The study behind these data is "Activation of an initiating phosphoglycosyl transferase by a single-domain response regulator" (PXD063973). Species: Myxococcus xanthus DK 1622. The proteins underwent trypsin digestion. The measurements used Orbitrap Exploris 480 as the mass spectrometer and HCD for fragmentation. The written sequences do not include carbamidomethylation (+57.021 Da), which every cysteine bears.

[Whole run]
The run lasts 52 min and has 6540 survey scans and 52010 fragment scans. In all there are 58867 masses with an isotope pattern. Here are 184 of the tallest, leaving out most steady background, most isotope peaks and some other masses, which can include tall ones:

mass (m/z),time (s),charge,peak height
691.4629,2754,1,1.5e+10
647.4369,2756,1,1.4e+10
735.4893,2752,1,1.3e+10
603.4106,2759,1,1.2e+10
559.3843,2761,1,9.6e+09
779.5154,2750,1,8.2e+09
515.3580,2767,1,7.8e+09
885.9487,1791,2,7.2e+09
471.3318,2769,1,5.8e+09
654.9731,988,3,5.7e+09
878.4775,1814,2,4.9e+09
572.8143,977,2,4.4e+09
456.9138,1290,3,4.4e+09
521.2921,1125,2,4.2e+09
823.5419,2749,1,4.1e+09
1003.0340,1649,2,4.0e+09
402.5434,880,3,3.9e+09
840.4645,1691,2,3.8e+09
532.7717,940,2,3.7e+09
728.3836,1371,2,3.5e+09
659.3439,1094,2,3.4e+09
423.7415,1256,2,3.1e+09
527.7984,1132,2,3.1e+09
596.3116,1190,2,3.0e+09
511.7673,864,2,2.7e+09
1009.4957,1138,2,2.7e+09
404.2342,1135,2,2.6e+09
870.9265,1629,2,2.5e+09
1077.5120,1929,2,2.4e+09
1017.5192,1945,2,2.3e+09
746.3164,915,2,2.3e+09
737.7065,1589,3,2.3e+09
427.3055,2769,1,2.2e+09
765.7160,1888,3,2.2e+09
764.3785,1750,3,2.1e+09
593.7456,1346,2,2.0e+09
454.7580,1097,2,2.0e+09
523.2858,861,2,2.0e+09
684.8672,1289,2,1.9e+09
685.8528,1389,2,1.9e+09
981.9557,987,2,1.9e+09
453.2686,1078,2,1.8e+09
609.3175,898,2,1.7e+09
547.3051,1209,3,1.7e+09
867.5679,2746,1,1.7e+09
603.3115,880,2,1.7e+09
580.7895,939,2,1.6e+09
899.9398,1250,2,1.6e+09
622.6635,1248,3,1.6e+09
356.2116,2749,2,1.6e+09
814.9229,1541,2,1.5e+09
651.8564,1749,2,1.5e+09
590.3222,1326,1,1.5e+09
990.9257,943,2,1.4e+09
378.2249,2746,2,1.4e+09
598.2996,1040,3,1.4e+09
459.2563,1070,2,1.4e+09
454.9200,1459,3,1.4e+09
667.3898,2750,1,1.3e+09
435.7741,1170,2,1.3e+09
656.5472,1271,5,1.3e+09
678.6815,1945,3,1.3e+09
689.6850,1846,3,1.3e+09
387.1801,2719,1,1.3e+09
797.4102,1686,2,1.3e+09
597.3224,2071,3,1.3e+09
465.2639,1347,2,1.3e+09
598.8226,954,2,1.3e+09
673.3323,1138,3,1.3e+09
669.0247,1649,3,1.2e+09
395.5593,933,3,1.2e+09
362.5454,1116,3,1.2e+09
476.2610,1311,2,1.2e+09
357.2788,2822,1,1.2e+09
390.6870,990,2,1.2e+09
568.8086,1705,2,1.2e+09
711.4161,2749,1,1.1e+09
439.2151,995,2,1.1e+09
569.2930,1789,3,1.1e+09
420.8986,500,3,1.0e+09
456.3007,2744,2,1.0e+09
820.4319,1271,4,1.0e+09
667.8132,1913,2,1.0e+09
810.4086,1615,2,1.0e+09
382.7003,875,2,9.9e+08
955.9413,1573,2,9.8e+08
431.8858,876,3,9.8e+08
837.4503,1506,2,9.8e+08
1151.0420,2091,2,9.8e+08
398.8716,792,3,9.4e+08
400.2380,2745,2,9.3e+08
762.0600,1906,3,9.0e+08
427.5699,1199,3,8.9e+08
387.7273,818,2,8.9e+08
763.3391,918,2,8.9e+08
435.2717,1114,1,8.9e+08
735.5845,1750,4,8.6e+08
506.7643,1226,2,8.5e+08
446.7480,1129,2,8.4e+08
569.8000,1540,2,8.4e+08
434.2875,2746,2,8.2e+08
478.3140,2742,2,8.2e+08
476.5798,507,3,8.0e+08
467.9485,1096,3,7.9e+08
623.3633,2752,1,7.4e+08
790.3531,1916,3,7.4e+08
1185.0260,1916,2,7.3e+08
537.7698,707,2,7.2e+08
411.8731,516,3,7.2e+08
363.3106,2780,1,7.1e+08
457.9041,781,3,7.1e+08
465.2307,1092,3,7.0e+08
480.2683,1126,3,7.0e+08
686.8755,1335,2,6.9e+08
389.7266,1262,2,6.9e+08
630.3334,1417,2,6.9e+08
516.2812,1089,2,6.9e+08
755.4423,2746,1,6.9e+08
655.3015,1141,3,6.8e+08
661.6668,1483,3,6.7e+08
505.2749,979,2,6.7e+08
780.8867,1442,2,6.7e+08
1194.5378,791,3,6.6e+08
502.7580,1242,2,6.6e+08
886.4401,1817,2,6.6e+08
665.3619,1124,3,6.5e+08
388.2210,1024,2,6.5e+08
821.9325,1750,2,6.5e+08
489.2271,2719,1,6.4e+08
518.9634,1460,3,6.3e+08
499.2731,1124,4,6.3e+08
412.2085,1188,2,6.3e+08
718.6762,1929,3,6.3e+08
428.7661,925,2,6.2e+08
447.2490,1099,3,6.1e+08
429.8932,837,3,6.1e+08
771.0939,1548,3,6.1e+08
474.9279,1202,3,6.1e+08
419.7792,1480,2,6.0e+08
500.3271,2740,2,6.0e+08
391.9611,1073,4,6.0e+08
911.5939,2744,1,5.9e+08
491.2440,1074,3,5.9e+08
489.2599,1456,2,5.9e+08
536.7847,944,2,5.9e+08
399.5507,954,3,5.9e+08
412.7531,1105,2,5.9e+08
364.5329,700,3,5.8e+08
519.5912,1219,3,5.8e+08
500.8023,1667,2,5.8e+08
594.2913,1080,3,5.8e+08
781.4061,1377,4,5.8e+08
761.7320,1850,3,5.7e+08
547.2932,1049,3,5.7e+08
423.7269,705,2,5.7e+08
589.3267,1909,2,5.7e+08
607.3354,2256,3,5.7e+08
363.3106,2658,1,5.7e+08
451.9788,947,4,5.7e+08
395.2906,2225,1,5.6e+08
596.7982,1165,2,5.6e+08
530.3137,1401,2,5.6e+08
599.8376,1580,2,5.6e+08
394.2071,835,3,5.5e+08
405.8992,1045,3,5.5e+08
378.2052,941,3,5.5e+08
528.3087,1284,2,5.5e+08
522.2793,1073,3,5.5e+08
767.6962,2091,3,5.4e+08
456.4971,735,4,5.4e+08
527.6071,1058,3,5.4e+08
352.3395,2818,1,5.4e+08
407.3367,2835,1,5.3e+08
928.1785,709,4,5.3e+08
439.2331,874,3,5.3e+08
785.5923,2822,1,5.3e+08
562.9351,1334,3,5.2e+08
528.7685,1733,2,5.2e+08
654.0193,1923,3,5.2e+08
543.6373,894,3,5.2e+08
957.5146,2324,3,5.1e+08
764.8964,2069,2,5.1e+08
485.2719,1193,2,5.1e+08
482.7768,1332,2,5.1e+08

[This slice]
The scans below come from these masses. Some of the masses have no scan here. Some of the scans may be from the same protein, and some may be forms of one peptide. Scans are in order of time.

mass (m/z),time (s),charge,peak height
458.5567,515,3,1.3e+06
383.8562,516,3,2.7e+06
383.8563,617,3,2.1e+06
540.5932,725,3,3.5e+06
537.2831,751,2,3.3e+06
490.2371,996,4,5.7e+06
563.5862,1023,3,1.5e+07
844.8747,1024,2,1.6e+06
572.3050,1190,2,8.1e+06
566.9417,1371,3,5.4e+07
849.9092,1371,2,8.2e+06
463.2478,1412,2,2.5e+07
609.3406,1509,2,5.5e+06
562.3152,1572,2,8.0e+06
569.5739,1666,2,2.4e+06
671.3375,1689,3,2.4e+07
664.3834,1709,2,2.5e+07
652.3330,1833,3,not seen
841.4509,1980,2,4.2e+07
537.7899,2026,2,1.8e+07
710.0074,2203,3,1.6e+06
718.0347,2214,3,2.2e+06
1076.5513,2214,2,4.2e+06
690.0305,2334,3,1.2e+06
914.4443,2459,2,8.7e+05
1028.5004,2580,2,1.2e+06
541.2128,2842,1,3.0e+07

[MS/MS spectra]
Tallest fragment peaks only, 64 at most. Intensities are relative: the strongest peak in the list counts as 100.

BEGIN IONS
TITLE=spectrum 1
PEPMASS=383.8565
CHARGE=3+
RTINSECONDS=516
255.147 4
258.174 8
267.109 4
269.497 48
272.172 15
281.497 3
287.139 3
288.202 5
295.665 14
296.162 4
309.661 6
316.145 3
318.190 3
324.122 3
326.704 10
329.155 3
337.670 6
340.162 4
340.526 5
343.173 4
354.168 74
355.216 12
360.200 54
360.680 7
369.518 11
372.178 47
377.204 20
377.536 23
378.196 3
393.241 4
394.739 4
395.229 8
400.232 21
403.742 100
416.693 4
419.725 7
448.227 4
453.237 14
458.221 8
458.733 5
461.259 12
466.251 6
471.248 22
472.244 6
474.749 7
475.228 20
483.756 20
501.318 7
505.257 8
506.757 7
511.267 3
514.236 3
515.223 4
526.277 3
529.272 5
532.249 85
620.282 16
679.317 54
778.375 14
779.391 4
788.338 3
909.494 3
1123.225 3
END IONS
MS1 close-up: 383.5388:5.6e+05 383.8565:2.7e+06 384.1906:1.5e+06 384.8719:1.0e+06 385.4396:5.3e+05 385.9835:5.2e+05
Ranking: {"HPHVFGDGQR": "very high"}
Protein: Nucleoside triphosphate pyrophosphohydrolase (MXAN_4741, Q1D370) (or a close relative)
Peaks accounted for: y3 (360.200), y4 (475.228), y5 (532.249), y6 (679.317), y6++ (340.162), y8++ (458.221), y9++ (506.757), b3 (372.178), b4 (471.248), b5++ (309.661), y3-NH3 (343.173), y5-H2O (514.236), y5-NH3 (515.223), b3-H2O (354.168), b4-H2O (453.237)

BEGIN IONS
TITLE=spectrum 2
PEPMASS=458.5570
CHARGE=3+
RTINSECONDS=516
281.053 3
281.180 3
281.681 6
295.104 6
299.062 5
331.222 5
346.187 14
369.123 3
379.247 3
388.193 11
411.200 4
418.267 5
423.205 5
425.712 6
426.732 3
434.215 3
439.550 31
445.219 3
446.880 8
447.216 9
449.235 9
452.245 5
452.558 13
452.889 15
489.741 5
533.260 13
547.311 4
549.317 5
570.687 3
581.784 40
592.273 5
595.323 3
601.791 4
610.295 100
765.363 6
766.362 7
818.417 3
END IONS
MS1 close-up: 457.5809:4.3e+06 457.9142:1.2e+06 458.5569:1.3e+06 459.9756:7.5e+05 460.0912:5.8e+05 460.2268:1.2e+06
Ranking: {"GPGPSQYSGPDRR": "very high"}
Protein: ATPase (MXAN_3976, Q1D5B7)
Peaks accounted for: y2 (331.222), y7++ (425.712), y8++ (489.741), y9++ (533.260), y10++ (581.784), y10+++ (388.193), y11++ (610.295), y12+++ (439.550), prec-H2O+++ (452.558), prec-H2O+++ M+1 (452.889)

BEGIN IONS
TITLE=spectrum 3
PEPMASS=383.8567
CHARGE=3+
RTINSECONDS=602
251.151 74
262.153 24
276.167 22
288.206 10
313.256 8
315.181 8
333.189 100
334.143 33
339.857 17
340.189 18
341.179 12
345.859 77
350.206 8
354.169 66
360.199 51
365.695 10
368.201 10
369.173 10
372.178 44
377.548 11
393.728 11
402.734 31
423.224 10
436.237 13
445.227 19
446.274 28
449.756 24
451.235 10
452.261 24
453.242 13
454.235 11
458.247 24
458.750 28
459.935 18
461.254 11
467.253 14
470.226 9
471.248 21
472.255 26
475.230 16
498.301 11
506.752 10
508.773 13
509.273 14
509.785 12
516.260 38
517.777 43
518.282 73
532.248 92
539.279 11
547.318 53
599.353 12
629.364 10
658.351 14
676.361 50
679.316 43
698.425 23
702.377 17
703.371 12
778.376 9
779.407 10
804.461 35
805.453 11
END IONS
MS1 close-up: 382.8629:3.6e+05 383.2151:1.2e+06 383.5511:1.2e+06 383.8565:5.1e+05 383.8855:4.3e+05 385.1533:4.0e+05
The same precursor as scan 1. The peaks in common include scan 1's b3, b4, y3, y4, y5, y6 and y9++.
Ranking: {"HPHVFGDGQR": "very high"}
Protein: Nucleoside triphosphate pyrophosphohydrolase (MXAN_4741, Q1D370) (or a close relative)
Peaks accounted for: y3 (360.199), y4 (475.230), y5 (532.248), y6 (679.316), y9++ (506.752), b3 (372.178), b4 (471.248), b3-H2O (354.169)
Probably mixed in: LTEKETLASR (3+, m/z 383.22): y2 (262.153), y3 (333.189), y4 (446.274), y5 (547.318), y6 (676.361), y7 (804.461)

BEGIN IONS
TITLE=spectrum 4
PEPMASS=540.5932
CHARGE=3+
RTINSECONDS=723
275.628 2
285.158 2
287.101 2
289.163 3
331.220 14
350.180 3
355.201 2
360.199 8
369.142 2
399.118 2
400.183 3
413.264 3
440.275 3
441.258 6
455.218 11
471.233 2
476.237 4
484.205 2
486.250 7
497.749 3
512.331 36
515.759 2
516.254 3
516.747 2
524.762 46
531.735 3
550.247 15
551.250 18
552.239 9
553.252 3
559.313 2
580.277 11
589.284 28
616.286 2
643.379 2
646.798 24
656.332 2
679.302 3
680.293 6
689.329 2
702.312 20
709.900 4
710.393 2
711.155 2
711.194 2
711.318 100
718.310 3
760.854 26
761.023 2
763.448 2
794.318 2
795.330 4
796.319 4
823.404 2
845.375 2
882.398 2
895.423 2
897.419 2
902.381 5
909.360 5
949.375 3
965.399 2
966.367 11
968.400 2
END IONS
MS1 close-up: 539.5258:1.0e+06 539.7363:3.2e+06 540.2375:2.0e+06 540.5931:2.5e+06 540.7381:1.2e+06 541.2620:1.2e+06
Ranking: {"VVEDEPGTSPYDRR": "very high"}
Protein: ATPase (MXAN_3976, Q1D5B7)
Peaks accounted for: y2 (331.220), y8++ (476.237), y9++ (524.762), y10++ (589.284), y11++ (646.798), y12++ (711.318), y13++ (760.854), y9-H2O++ (515.759), y9-NH3++ (516.254), y10-H2O++ (580.277), y12-H2O++ (702.312)
Probably mixed in: LGNDEPM[Oxidation]MR (2+, m/z 539.74): b3 (285.158), b4 (400.183), y4 (550.247), y6 (794.318)

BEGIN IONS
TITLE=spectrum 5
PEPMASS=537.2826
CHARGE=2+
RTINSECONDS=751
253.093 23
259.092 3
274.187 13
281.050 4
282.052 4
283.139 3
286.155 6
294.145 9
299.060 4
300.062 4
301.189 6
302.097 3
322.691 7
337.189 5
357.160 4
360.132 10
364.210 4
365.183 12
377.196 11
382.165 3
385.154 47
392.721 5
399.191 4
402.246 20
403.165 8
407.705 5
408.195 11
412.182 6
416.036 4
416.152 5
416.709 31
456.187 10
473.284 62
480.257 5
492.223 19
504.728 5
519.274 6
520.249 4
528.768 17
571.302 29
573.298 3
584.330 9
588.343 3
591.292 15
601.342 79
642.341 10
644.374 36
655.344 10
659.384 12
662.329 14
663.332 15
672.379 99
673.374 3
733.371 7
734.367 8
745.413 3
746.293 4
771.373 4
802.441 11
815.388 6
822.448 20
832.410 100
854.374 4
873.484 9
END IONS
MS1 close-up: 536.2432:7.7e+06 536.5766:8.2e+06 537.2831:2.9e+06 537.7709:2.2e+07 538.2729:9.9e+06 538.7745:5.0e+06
Ranking: {"EAAGTPTTGLR": "moderate"}
Protein: Nucleoside triphosphate pyrophosphohydrolase (MXAN_4741, Q1D370), if the peptide is right
Peaks accounted for: y6 (644.374), y6++ (322.691), y7 (745.413), y8 (802.441), y9 (873.484), y7-H2O++ (364.210), y8-H2O++ (392.721), b5-H2O (412.182), prec-NH3++ (528.768)

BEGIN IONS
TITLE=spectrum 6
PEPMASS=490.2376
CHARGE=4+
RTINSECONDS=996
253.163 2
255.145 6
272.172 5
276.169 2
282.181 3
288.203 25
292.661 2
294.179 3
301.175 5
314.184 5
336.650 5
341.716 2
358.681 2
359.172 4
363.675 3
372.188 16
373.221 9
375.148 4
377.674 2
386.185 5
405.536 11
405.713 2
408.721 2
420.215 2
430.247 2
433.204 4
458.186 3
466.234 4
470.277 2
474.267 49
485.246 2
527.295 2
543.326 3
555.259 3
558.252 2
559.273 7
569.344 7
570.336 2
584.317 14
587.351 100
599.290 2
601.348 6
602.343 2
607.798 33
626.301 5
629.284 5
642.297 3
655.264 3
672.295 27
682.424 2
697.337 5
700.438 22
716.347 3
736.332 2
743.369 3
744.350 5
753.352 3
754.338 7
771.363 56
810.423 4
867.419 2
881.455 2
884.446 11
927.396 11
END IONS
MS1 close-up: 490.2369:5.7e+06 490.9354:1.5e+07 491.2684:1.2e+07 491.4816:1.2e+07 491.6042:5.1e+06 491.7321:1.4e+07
Ranking: {"LRAEGGCPWDREQDLR": "very high"}
Protein: Nucleoside triphosphate pyrophosphohydrolase (MXAN_4741, Q1D370)
Peaks accounted for: y2 (288.203), y6++ (408.721), y7++ (466.234), y8++ (559.273), y9++ (607.798), y9+++ (405.536), b4 (470.277), b5 (527.295), b6 (584.317), b6++ (292.661), b7 (744.350), y9-NH3++ (599.290), y12-NH3++ (736.332), b2-NH3 (253.163), b5-H2O++ (255.145), b7-H2O++ (363.675), a7 (716.347)

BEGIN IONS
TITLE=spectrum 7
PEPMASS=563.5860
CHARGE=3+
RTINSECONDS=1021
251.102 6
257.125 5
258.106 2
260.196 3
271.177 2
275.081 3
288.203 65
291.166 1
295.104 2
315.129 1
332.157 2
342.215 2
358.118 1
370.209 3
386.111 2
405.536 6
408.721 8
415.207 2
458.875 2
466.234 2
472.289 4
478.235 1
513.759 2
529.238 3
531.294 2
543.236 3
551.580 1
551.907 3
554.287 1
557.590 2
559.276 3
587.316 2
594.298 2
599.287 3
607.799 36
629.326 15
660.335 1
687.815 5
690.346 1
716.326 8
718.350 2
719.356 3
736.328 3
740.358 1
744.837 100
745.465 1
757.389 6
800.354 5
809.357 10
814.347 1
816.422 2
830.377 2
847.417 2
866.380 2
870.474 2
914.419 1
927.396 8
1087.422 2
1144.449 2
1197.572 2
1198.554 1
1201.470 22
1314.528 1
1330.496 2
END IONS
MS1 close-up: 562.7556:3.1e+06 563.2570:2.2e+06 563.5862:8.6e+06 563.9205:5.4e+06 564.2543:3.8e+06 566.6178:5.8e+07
Against scan 6, this peptide measures about 269.19 Da lighter. The peaks in common include scan 6's y2, y6++, y7++, y8++ and y9++. Moved by the same mass: that scan's b5 to 258.106 (b3 here), b6 to 315.129 (b4 here).
Ranking: {"AEGGCPWDREQDLR": "very high"}
Protein: Nucleoside triphosphate pyrophosphohydrolase (MXAN_4741, Q1D370)
Peaks accounted for: y2 (288.203), y4 (531.294), y5 (660.335), y6++ (408.721), y7++ (466.234), y8++ (559.276), y9++ (607.799), y10++ (687.815), y11++ (716.326), y12++ (744.837), y13++ (809.357), b3 (258.106), b4 (315.129), y2-NH3 (271.177), y9-NH3 (1197.572), y9-NH3++ (599.287), y12-NH3++ (736.328), y13-H2O++ (800.354), prec-H2O+++ (557.590), GGC internal (275.081), DREQ internal (529.238)
Probably mixed in: AANLQPEDLR (2+, m/z 563.80): b3 (257.125), b4 (370.209), y5 (629.326), y6 (757.389), y7 (870.474)

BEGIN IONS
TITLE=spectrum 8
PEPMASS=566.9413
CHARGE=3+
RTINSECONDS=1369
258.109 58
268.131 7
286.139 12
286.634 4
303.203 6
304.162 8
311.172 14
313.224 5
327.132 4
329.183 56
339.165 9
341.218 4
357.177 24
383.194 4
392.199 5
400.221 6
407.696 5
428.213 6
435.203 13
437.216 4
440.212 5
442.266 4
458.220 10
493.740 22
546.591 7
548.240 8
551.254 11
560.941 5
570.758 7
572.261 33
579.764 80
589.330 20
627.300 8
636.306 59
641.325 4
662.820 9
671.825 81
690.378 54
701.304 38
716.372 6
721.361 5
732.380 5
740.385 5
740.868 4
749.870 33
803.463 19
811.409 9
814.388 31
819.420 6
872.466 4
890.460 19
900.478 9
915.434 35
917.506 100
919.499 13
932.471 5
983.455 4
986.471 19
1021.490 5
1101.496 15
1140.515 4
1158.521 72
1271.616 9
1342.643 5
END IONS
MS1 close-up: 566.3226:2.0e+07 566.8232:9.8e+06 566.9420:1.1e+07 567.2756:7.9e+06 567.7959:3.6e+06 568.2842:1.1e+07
Ranking: {"AEGVALGDATLEHMER": "very high"}
Protein: Nucleoside triphosphate pyrophosphohydrolase (MXAN_4741, Q1D370)
Peaks accounted for: y2 (304.162), y3 (435.203), y4 (572.261), y4++ (286.634), y5 (701.304), y6 (814.388), y6++ (407.696), y7 (915.434), y7++ (458.220), y8 (986.471), y8++ (493.740), y9 (1101.496), y9++ (551.254), y10 (1158.521), y10++ (579.764), y11 (1271.616), y11++ (636.306), y12 (1342.643), y12++ (671.825), y13++ (721.361), y14++ (749.870), b3 (258.109), b4 (357.177), b5 (428.213), y10-H2O (1140.515), y10-H2O++ (570.758), y11-H2O++ (627.300), y12-H2O++ (662.820), y14-H2O++ (740.868), b4-H2O (339.165), a5 (400.221), prec-H2O+++ (560.941), EGV-H2O internal (268.131), EGV internal (286.139), GVAL internal (341.218)
Probably mixed in: TINLTSEVVR (2+, m/z 566.32): b3 (329.183), b4 (442.266), y5 (589.330), y6 (690.378), y7 (803.463), y8 (917.506)

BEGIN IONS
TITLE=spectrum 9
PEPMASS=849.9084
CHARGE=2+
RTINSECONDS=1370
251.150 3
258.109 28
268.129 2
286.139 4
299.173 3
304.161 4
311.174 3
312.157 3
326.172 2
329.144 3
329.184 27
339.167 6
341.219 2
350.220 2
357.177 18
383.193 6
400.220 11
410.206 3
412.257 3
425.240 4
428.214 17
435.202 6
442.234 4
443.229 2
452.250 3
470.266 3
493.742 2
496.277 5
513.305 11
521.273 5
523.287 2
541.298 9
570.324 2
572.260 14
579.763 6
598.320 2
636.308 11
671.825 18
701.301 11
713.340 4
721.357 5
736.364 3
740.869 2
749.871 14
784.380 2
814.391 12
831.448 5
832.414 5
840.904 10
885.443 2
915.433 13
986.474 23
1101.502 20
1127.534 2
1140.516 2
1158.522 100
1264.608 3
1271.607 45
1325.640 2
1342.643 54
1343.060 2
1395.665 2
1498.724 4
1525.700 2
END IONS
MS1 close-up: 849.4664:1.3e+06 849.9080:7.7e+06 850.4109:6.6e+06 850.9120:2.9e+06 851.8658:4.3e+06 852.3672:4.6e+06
The same neutral mass as scan 8, at another charge and at about the same time. The peaks in common include that scan's y10, y10++, y11, y11++, y12, y12++, y13++ and y14++.
Ranking: {"AEGVALGDATLEHMER": "very high"}
Protein: Nucleoside triphosphate pyrophosphohydrolase (MXAN_4741, Q1D370)
Peaks accounted for: y2 (304.161), y3 (435.202), y4 (572.260), y5 (701.301), y6 (814.391), y7 (915.433), y8 (986.474), y8++ (493.742), y9 (1101.502), y10 (1158.522), y10++ (579.763), y11 (1271.607), y11++ (636.308), y12 (1342.643), y12++ (671.825), y13++ (721.357), y14 (1498.724), y14++ (749.871), b3 (258.109), b4 (357.177), b5 (428.214), b6 (541.298), b7 (598.320), b8 (713.340), b9 (784.380), b13 (1264.608), b14 (1395.665), y10-H2O (1140.516), y14-H2O++ (740.869), b4-H2O (339.167), b5-H2O (410.206), b6-H2O (523.287), a4 (329.184), a5 (400.220), a6 (513.305), a7 (570.324), prec-H2O++ (840.904), EGV-H2O internal (268.129), EGV internal (286.139), GVAL internal (341.219)

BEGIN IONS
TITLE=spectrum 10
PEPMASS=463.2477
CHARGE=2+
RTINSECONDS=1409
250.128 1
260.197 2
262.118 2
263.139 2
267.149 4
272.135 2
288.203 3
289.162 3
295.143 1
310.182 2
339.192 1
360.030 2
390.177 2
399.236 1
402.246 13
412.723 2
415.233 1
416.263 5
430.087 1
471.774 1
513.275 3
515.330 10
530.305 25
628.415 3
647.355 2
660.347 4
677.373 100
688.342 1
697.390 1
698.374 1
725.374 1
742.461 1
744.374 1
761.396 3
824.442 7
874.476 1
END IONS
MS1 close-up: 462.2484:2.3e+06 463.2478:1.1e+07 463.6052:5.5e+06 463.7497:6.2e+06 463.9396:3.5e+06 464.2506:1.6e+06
Ranking: {"TFFNQLR": "very high"}
Protein: Uncharacterized protein (MXAN_2812, Q1D8J4)
Peaks accounted for: y2 (288.203), y3 (416.263), y4 (530.305), y5 (677.373), y5++ (339.192), y6 (824.442), y6++ (412.723), y3-NH3 (399.236), y4-NH3 (513.275), y5-NH3 (660.347), FN internal (262.118), FF-CO internal (267.149), FF internal (295.143), FNQ internal (390.177)
Probably mixed in: YKQGGINLLINR (3+, m/z 463.61): y2 (289.162), y3 (402.246), y4 (515.330), y5 (628.415), b6 (647.355), y6 (742.461), b7 (761.396), b8 (874.476)

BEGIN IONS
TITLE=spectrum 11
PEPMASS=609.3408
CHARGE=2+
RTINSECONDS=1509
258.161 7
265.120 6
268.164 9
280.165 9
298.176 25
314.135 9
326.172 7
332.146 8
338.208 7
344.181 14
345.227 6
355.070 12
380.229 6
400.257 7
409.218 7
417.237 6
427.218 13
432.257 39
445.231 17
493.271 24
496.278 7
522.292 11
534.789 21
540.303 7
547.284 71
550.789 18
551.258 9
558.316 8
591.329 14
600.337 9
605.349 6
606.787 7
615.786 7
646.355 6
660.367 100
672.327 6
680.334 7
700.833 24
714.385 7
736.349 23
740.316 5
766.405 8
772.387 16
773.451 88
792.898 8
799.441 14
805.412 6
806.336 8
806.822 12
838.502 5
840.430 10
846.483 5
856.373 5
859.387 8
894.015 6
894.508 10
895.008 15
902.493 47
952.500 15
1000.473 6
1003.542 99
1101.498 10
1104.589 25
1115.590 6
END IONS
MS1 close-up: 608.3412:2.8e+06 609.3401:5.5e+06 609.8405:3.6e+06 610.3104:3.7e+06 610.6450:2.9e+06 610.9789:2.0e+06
Ranking: {"LTTELLDSAVR": "very high"}
Protein: ATPase (MXAN_3976, Q1D5B7)
Peaks accounted for: y3 (345.227), y4 (432.257), y5 (547.284), y6 (660.367), y7 (773.451), y8 (902.493), y9 (1003.542), y10 (1104.589), b4 (445.231), b5 (558.316), y9-H2O++ (493.271), b3-H2O (298.176), b4-H2O (427.218), b5-H2O (540.303), a4 (417.237), prec-H2O++ (600.337), TTE-H2O internal (314.135), TEL-H2O internal (326.172), TTE internal (332.146), TEL internal (344.181)

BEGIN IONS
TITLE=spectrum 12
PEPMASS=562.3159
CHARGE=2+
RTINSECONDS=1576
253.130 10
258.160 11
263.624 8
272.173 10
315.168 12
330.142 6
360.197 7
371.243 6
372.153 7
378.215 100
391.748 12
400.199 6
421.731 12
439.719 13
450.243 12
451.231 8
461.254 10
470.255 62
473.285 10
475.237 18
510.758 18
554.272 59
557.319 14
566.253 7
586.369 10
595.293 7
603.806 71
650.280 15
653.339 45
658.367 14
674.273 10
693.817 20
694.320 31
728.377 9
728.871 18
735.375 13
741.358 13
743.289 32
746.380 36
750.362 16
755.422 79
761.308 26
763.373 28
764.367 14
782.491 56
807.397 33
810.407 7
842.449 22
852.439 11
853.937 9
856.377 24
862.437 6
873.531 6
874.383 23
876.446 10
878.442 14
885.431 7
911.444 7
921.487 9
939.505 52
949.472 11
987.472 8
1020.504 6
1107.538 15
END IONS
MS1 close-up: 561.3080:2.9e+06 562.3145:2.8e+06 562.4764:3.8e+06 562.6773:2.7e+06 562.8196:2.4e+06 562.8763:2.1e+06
Ranking: {"ALPSPTWVPR": "very high"}
Protein: Nucleoside triphosphate pyrophosphohydrolase (MXAN_4741, Q1D370)
Peaks accounted for: y2 (272.173), y3 (371.243), y4 (557.319), y5 (658.367), y6 (755.422), y6++ (378.215), y7 (842.449), y7++ (421.731), y8 (939.505), y8++ (470.255), y8-H2O (921.487), y8-H2O++ (461.254), b7-H2O (735.375)

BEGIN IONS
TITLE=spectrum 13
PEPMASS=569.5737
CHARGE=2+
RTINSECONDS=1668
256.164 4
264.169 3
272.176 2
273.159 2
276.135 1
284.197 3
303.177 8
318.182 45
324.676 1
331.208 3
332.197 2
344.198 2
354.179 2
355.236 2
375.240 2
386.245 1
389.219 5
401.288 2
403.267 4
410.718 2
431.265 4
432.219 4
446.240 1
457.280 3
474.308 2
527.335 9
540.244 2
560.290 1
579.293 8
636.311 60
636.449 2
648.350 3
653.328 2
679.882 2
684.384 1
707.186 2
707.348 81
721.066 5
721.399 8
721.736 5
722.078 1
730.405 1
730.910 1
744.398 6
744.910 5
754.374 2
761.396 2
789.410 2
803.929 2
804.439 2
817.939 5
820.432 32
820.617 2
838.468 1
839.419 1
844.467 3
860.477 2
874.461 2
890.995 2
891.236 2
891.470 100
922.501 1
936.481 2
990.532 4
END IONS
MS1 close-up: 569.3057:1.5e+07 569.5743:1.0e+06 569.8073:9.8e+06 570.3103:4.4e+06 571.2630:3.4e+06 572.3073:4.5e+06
Ranking: no reliable match
A peptide near this m/z would explain some peaks: FVALAGFEAGR (2+, m/z 569.30): y3 (303.177), b3 (318.182), b4 (431.265), y4 (432.219), y6 (636.311), y7 (707.348), y8 (820.432), y9 (891.470), y10 (990.532)

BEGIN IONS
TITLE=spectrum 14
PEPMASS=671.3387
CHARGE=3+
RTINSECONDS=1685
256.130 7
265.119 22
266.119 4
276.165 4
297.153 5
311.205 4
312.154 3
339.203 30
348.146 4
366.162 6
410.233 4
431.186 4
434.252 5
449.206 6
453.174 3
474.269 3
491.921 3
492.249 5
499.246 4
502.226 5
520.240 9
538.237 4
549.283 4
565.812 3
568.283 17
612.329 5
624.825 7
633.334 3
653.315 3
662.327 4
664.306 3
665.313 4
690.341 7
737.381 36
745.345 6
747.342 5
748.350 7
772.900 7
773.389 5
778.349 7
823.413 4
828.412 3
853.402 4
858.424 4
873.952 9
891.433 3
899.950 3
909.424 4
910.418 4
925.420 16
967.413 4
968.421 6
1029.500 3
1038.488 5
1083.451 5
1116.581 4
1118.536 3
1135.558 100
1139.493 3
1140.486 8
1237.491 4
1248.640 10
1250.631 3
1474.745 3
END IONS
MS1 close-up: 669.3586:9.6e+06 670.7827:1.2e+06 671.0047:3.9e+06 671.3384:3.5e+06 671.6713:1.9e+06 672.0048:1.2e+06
Ranking: no confident match
A peptide near this m/z would explain some peaks: TYTTAPQIPIFNDDMKR (3+, m/z 671.00): b2 (265.119), y3 (434.252), y4 (549.283), y5 (664.306), y6 (778.349), y7 (925.420), y9 (1135.558), y10 (1248.640)

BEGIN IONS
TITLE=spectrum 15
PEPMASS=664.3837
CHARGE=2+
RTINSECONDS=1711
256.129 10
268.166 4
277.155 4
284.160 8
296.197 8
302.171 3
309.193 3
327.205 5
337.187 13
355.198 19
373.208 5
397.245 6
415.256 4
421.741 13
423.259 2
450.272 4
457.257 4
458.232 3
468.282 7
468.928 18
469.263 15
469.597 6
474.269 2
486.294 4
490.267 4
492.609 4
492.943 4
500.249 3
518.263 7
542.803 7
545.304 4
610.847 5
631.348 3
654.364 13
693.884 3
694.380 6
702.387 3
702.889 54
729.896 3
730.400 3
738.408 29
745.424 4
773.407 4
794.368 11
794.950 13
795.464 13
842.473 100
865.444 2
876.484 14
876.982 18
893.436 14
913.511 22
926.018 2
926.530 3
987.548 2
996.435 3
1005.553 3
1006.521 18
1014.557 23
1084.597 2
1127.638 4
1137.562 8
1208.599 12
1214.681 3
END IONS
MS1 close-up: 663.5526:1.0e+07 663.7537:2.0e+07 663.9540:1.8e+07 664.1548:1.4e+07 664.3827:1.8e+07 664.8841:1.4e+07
Ranking: {"LSLTAPSLAAVER": "very high"}
Protein: Nucleoside triphosphate pyrophosphohydrolase (MXAN_4741, Q1D370)
Peaks accounted for: y4 (474.269), y5 (545.304), y7 (745.424), y7++ (373.208), y8 (842.473), y8++ (421.741), y9 (913.511), y9++ (457.257), y10 (1014.557), y11 (1127.638), y12 (1214.681), b4 (415.256), b5 (486.294), b3-H2O (296.197), b4-H2O (397.245), b5-H2O (468.282), APS internal (256.129), SLT-H2O internal (284.160), SLT internal (302.171)
Probably mixed in: VLEAEHDVLMAPGTVYIAPSGSHLLVRPEGR (5+, m/z 663.55): b7 (794.368), b8 (893.436), b9 (1006.521), b10 (1137.562), b11 (1208.599)

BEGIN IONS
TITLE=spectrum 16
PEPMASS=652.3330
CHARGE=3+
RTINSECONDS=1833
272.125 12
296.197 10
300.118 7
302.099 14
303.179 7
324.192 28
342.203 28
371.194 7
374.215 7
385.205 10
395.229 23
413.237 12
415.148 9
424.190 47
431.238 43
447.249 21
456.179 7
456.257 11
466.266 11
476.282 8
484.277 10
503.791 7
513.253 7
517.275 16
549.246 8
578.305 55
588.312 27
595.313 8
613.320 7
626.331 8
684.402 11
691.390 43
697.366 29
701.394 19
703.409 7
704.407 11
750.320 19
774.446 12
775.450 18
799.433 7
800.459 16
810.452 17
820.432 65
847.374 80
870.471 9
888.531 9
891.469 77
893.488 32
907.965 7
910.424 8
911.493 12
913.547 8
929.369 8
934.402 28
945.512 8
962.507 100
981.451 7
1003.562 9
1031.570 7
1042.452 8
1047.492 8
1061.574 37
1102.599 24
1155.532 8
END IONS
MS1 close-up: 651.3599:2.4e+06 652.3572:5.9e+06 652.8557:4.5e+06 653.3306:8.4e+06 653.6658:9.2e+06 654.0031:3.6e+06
Ranking: {"MHMNADQTLLVLASASPR": "high"}
Protein: dTTP/UTP pyrophosphatase (maf, A0A7Y4MT01)
Peaks accounted for: y5 (517.275), y6 (588.312), y7 (701.394), y8 (800.459), y9 (913.547), b8 (929.369), b9 (1042.452), b10 (1155.532), b8-H2O++ (456.179)
Probably mixed in: ELVAAELFGAQR (2+, m/z 652.36): y2 (303.179), b3 (342.203), y3 (374.215), y4 (431.238), b5 (484.277), y5 (578.305), b6 (613.320), y6 (691.390), y7 (820.432), y8 (891.469), y9 (962.507), y10 (1061.574)

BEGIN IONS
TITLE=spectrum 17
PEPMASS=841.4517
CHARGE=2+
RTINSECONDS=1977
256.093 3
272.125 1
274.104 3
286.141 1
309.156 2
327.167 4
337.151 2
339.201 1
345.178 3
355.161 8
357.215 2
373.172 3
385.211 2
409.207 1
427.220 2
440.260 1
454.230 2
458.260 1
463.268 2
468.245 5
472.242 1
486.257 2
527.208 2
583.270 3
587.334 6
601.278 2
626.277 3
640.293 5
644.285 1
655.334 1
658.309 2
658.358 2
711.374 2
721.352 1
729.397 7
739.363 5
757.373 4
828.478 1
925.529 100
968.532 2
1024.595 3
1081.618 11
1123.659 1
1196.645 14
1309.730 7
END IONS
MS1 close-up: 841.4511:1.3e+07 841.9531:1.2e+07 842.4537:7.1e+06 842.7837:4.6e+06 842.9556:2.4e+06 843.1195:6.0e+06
Ranking: {"EGSVLDGVPVAAPALMR": "very high"}
Protein: Nucleoside triphosphate pyrophosphohydrolase (MXAN_4741, Q1D370)
Peaks accounted for: y5 (587.334), y8 (828.478), y9 (925.529), y9++ (463.268), y10 (1024.595), y11 (1081.618), y12 (1196.645), y13 (1309.730), b3 (274.104), b4 (373.172), b5 (486.257), b6 (601.278), b7 (658.309), b8 (757.373), b3-H2O (256.093), b4-H2O (355.161), b5-H2O (468.245), b6-H2O (583.270), b7-H2O (640.293), b8-H2O (739.363), a4 (345.178), a5 (458.260), DGV internal (272.125), LDG internal (286.141), PVAA internal (339.201), GSVL internal (357.215), VLDG internal (385.211)

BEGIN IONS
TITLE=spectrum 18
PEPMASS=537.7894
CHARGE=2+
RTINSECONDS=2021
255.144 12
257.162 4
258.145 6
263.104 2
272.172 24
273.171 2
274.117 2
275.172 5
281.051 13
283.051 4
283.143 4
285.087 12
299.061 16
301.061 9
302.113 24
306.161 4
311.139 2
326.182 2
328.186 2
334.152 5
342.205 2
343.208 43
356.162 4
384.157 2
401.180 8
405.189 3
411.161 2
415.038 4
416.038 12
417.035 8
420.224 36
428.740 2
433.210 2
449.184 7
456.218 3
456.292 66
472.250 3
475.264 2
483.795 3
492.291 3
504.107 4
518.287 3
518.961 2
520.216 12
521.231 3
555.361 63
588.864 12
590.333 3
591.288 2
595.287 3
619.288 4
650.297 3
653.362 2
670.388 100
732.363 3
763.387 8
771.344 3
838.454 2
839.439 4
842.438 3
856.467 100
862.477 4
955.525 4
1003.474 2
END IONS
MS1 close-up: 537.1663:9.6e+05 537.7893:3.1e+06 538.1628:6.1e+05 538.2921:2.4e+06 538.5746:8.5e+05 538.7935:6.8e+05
Ranking: {"AFWDVLAPR": "very high"}
Protein: Nucleoside triphosphate pyrophosphohydrolase (MXAN_4741, Q1D370)
Peaks accounted for: y2 (272.172), y3 (343.208), y4 (456.292), y5 (555.361), y6 (670.388), y7 (856.467), y7++ (428.740), b3 (405.189), b4 (520.216), b5 (619.288), y2-NH3 (255.144), y3-NH3 (326.182), y6-NH3 (653.362), y7-H2O (838.454), y7-NH3 (839.439), y7-NH3++ (420.224), a5 (591.288), WD-CO internal (274.117), WD internal (302.113), FW-CO internal (306.161), DVL internal (328.186), FW internal (334.152), WDV internal (401.180), FWD internal (449.184)

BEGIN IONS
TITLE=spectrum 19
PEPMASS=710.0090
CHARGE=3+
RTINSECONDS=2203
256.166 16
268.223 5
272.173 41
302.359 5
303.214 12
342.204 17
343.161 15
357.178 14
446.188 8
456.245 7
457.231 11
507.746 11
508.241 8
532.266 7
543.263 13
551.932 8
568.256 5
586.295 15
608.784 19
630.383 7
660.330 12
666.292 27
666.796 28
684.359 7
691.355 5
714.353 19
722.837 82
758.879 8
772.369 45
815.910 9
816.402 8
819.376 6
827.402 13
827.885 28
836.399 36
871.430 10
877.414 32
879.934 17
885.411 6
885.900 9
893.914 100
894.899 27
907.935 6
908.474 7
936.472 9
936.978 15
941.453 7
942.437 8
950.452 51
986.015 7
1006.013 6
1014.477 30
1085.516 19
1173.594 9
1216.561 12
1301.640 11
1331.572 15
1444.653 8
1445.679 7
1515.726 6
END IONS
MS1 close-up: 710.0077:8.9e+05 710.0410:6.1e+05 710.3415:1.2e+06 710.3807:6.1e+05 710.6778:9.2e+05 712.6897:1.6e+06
Ranking: {"DLLDQVIDMAHYQGQEPR": "very high"}
Protein: ATPase (MXAN_3976, Q1D5B7)
Peaks accounted for: y2 (272.173), y5 (586.295), y6 (714.353), y7 (877.414), y8 (1014.477), y8++ (507.746), y9 (1085.516), y9++ (543.263), y10 (1216.561), y10++ (608.784), y11 (1331.572), y11++ (666.292), y12 (1444.653), y12++ (722.837), y13++ (772.369), y14++ (836.399), y15++ (893.914), y16++ (950.452), b3 (342.204), b4 (457.231), b6 (684.359), y14-H2O++ (827.402), y14-NH3++ (827.885), y15-NH3++ (885.411), y16-H2O++ (941.453), b5-NH3 (568.256), DQV internal (343.161), LDQ internal (357.178), LDQV internal (456.245), y11++ M+1 (666.796)

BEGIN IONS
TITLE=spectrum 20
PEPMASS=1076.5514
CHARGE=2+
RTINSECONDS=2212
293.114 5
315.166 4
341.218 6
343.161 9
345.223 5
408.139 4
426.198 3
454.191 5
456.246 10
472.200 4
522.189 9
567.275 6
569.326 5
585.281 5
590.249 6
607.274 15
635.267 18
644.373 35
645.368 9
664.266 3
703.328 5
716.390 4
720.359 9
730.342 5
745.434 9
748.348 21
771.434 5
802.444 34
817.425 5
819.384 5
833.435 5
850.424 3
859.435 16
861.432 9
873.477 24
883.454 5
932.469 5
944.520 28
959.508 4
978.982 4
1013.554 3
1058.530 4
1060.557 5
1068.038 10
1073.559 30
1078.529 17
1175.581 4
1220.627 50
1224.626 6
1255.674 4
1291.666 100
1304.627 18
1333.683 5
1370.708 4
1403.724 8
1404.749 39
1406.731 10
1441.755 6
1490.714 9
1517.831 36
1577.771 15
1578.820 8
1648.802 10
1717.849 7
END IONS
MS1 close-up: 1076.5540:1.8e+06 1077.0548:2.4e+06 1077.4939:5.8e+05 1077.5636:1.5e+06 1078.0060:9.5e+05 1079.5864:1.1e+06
Ranking: {"YEDGGILIAFEAAGTPTTGLR": "very high"}
Protein: Nucleoside triphosphate pyrophosphohydrolase (MXAN_4741, Q1D370)
Peaks accounted for: y3 (345.223), y6 (644.373), y8 (802.444), y9 (873.477), y10 (944.520), y11 (1073.559), y12 (1220.627), y13 (1291.666), y14 (1404.749), y15 (1517.831), b2 (293.114), b3 (408.139), b5 (522.189), b6 (635.267), b7 (748.348), b8 (861.432), b9 (932.469), b7-H2O (730.342), b15-H2O (1490.714), a6 (607.274), a7 (720.359), a8 (833.435), prec-NH3++ (1068.038), GGIL internal (341.218), DGGI internal (343.161)
Probably mixed in: DATSMASSVEDTAATVEELAR (2+, m/z 1077.49): y6 (716.390), y10 (1060.557), y12 (1304.627), y15 (1577.771), y16 (1648.802)

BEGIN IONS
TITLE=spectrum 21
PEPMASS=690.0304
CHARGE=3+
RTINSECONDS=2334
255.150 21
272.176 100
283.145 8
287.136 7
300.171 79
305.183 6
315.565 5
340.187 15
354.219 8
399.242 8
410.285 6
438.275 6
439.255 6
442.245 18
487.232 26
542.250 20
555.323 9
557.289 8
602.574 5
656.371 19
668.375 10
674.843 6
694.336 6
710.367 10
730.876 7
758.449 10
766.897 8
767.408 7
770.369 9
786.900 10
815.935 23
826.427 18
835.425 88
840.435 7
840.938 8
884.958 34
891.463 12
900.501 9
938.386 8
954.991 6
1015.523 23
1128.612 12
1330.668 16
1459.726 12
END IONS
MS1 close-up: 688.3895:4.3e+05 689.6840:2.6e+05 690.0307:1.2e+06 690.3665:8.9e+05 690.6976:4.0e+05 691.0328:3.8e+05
Ranking: {"WIVPLESDIDMLTLHTGK": "very high"}
Protein: ATPase (MXAN_3976, Q1D5B7)
Peaks accounted for: y3 (305.183), y4 (442.245), y5 (555.323), y6 (656.371), y8 (900.501), y9 (1015.523), y10 (1128.612), y12 (1330.668), y13 (1459.726), y14++ (786.900), y15++ (835.425), y15+++ (557.289), y16++ (884.958), b2 (300.171), b3 (399.242), y15-H2O++ (826.427), a2 (272.176), PLE internal (340.187), VPLE internal (439.255), PLESD internal (542.250)

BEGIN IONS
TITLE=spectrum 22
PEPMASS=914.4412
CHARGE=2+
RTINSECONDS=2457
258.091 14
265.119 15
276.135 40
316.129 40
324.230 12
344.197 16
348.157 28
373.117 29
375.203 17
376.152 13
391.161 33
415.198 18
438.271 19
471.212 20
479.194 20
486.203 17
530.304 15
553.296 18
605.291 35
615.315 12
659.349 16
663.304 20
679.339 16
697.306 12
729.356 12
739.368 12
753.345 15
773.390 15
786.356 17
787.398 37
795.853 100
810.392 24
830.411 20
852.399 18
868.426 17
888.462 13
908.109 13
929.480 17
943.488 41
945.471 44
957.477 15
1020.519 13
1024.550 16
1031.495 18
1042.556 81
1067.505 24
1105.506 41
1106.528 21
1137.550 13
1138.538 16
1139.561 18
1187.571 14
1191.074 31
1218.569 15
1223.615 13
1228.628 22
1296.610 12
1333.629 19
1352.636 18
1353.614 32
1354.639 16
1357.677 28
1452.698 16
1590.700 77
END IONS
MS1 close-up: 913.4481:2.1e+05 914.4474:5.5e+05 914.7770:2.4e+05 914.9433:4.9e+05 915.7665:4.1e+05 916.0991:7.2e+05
Ranking: {"LTFQDPAGLVWEYTTS": "high"}
Protein: Nucleoside triphosphate pyrophosphohydrolase (MXAN_4741, Q1D370)
Peaks accounted for: y4 (471.212), y11 (1223.615), b5 (605.291), b7 (773.390), b8 (830.411), b9 (943.488), b10 (1042.556), b11 (1228.628), b12 (1357.677), b3-H2O (344.197), b10-H2O (1024.550), FQD internal (391.161), VWE internal (415.198), PAGLV internal (438.271), WEY internal (479.194)

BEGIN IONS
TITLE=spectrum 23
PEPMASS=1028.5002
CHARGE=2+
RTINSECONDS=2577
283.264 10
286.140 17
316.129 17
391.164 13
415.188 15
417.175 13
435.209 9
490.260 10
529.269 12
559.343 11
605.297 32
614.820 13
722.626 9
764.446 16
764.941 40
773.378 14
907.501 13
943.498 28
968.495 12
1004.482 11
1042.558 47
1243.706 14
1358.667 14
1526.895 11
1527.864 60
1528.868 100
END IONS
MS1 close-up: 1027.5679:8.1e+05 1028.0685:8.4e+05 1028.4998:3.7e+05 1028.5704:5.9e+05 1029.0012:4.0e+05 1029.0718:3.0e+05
Compared with scan 22, this peptide measures about 228.12 Da heavier. Recurring here: that scan's b5, b7, b9 and b10.
Ranking: {"LTFQDPAGLVWEYTTSVE": "high"}
Protein: Nucleoside triphosphate pyrophosphohydrolase (MXAN_4741, Q1D370)
Peaks accounted for: y4 (435.209), b4 (490.260), b5 (605.297), b7 (773.378), b9 (943.498), b10 (1042.558), FQD internal (391.164)

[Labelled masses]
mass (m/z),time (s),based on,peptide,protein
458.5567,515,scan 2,GPGPSQYSGPDRR,ATPase (Q1D5B7)
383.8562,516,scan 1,HPHVFGDGQR,Nucleoside triphosphate pyrophosphohydrolase (Q1D370) (or a close relative)
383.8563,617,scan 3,HPHVFGDGQR,Nucleoside triphosphate pyrophosphohydrolase (Q1D370) (or a close relative)
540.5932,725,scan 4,VVEDEPGTSPYDRR,ATPase (Q1D5B7)
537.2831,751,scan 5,EAAGTPTTGLR (uncertain),"Nucleoside triphosphate pyrophosphohydrolase (Q1D370), if the peptide is right"
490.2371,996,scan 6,LRAEGGCPWDREQDLR,Nucleoside triphosphate pyrophosphohydrolase (Q1D370)
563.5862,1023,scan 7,AEGGCPWDREQDLR,Nucleoside triphosphate pyrophosphohydrolase (Q1D370)
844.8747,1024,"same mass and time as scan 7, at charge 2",AEGGCPWDREQDLR,Nucleoside triphosphate pyrophosphohydrolase (Q1D370)
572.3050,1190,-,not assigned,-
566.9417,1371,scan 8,AEGVALGDATLEHMER,Nucleoside triphosphate pyrophosphohydrolase (Q1D370)
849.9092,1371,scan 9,AEGVALGDATLEHMER,Nucleoside triphosphate pyrophosphohydrolase (Q1D370)
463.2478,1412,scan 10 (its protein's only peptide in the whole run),TFFNQLR,Uncharacterized protein (Q1D8J4) (rests on one peptide)
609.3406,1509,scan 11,LTTELLDSAVR,ATPase (Q1D5B7)
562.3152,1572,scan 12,ALPSPTWVPR,Nucleoside triphosphate pyrophosphohydrolase (Q1D370)
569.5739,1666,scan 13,not assigned,-
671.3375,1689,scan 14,not assigned,-
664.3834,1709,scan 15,LSLTAPSLAAVER,Nucleoside triphosphate pyrophosphohydrolase (Q1D370)
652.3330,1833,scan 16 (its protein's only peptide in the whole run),MHMNADQTLLVLASASPR,maf (rests on one peptide)
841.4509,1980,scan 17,EGSVLDGVPVAAPALMR,Nucleoside triphosphate pyrophosphohydrolase (Q1D370)
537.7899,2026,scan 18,AFWDVLAPR,Nucleoside triphosphate pyrophosphohydrolase (Q1D370)
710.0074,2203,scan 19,DLLDQVIDMAHYQGQEPR,ATPase (Q1D5B7)
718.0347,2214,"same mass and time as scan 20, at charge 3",YEDGGILIAFEAAGTPTTGLR,Nucleoside triphosphate pyrophosphohydrolase (Q1D370)
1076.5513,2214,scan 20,YEDGGILIAFEAAGTPTTGLR,Nucleoside triphosphate pyrophosphohydrolase (Q1D370)
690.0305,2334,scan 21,WIVPLESDIDMLTLHTGK,ATPase (Q1D5B7)
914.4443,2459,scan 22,LTFQDPAGLVWEYTTS,Nucleoside triphosphate pyrophosphohydrolase (Q1D370)
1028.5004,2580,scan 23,LTFQDPAGLVWEYTTSVE,Nucleoside triphosphate pyrophosphohydrolase (Q1D370)
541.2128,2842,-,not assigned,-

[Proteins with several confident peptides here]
- Scans 1, 3, 6, 7, 8, 9, 12, 15, 17, 18, 20, 22 and 23: 11 peptides of Nucleoside triphosphate pyrophosphohydrolase (MXAN_4741, Q1D370). These scans cover residues 22-37, 107-116, 142-158, 248-263, 274-283, 301-309, 325-358 and 379-396 of its 396 residues. 1 of the peptides could also come from a close relative. Scan 5 may belong here too.
- Scans 2, 4, 11, 19 and 21: 5 peptides of ATPase (MXAN_3976, Q1D5B7). These scans cover residues 91-103, 336-349, 412-429 and 515-543 of its 562 residues.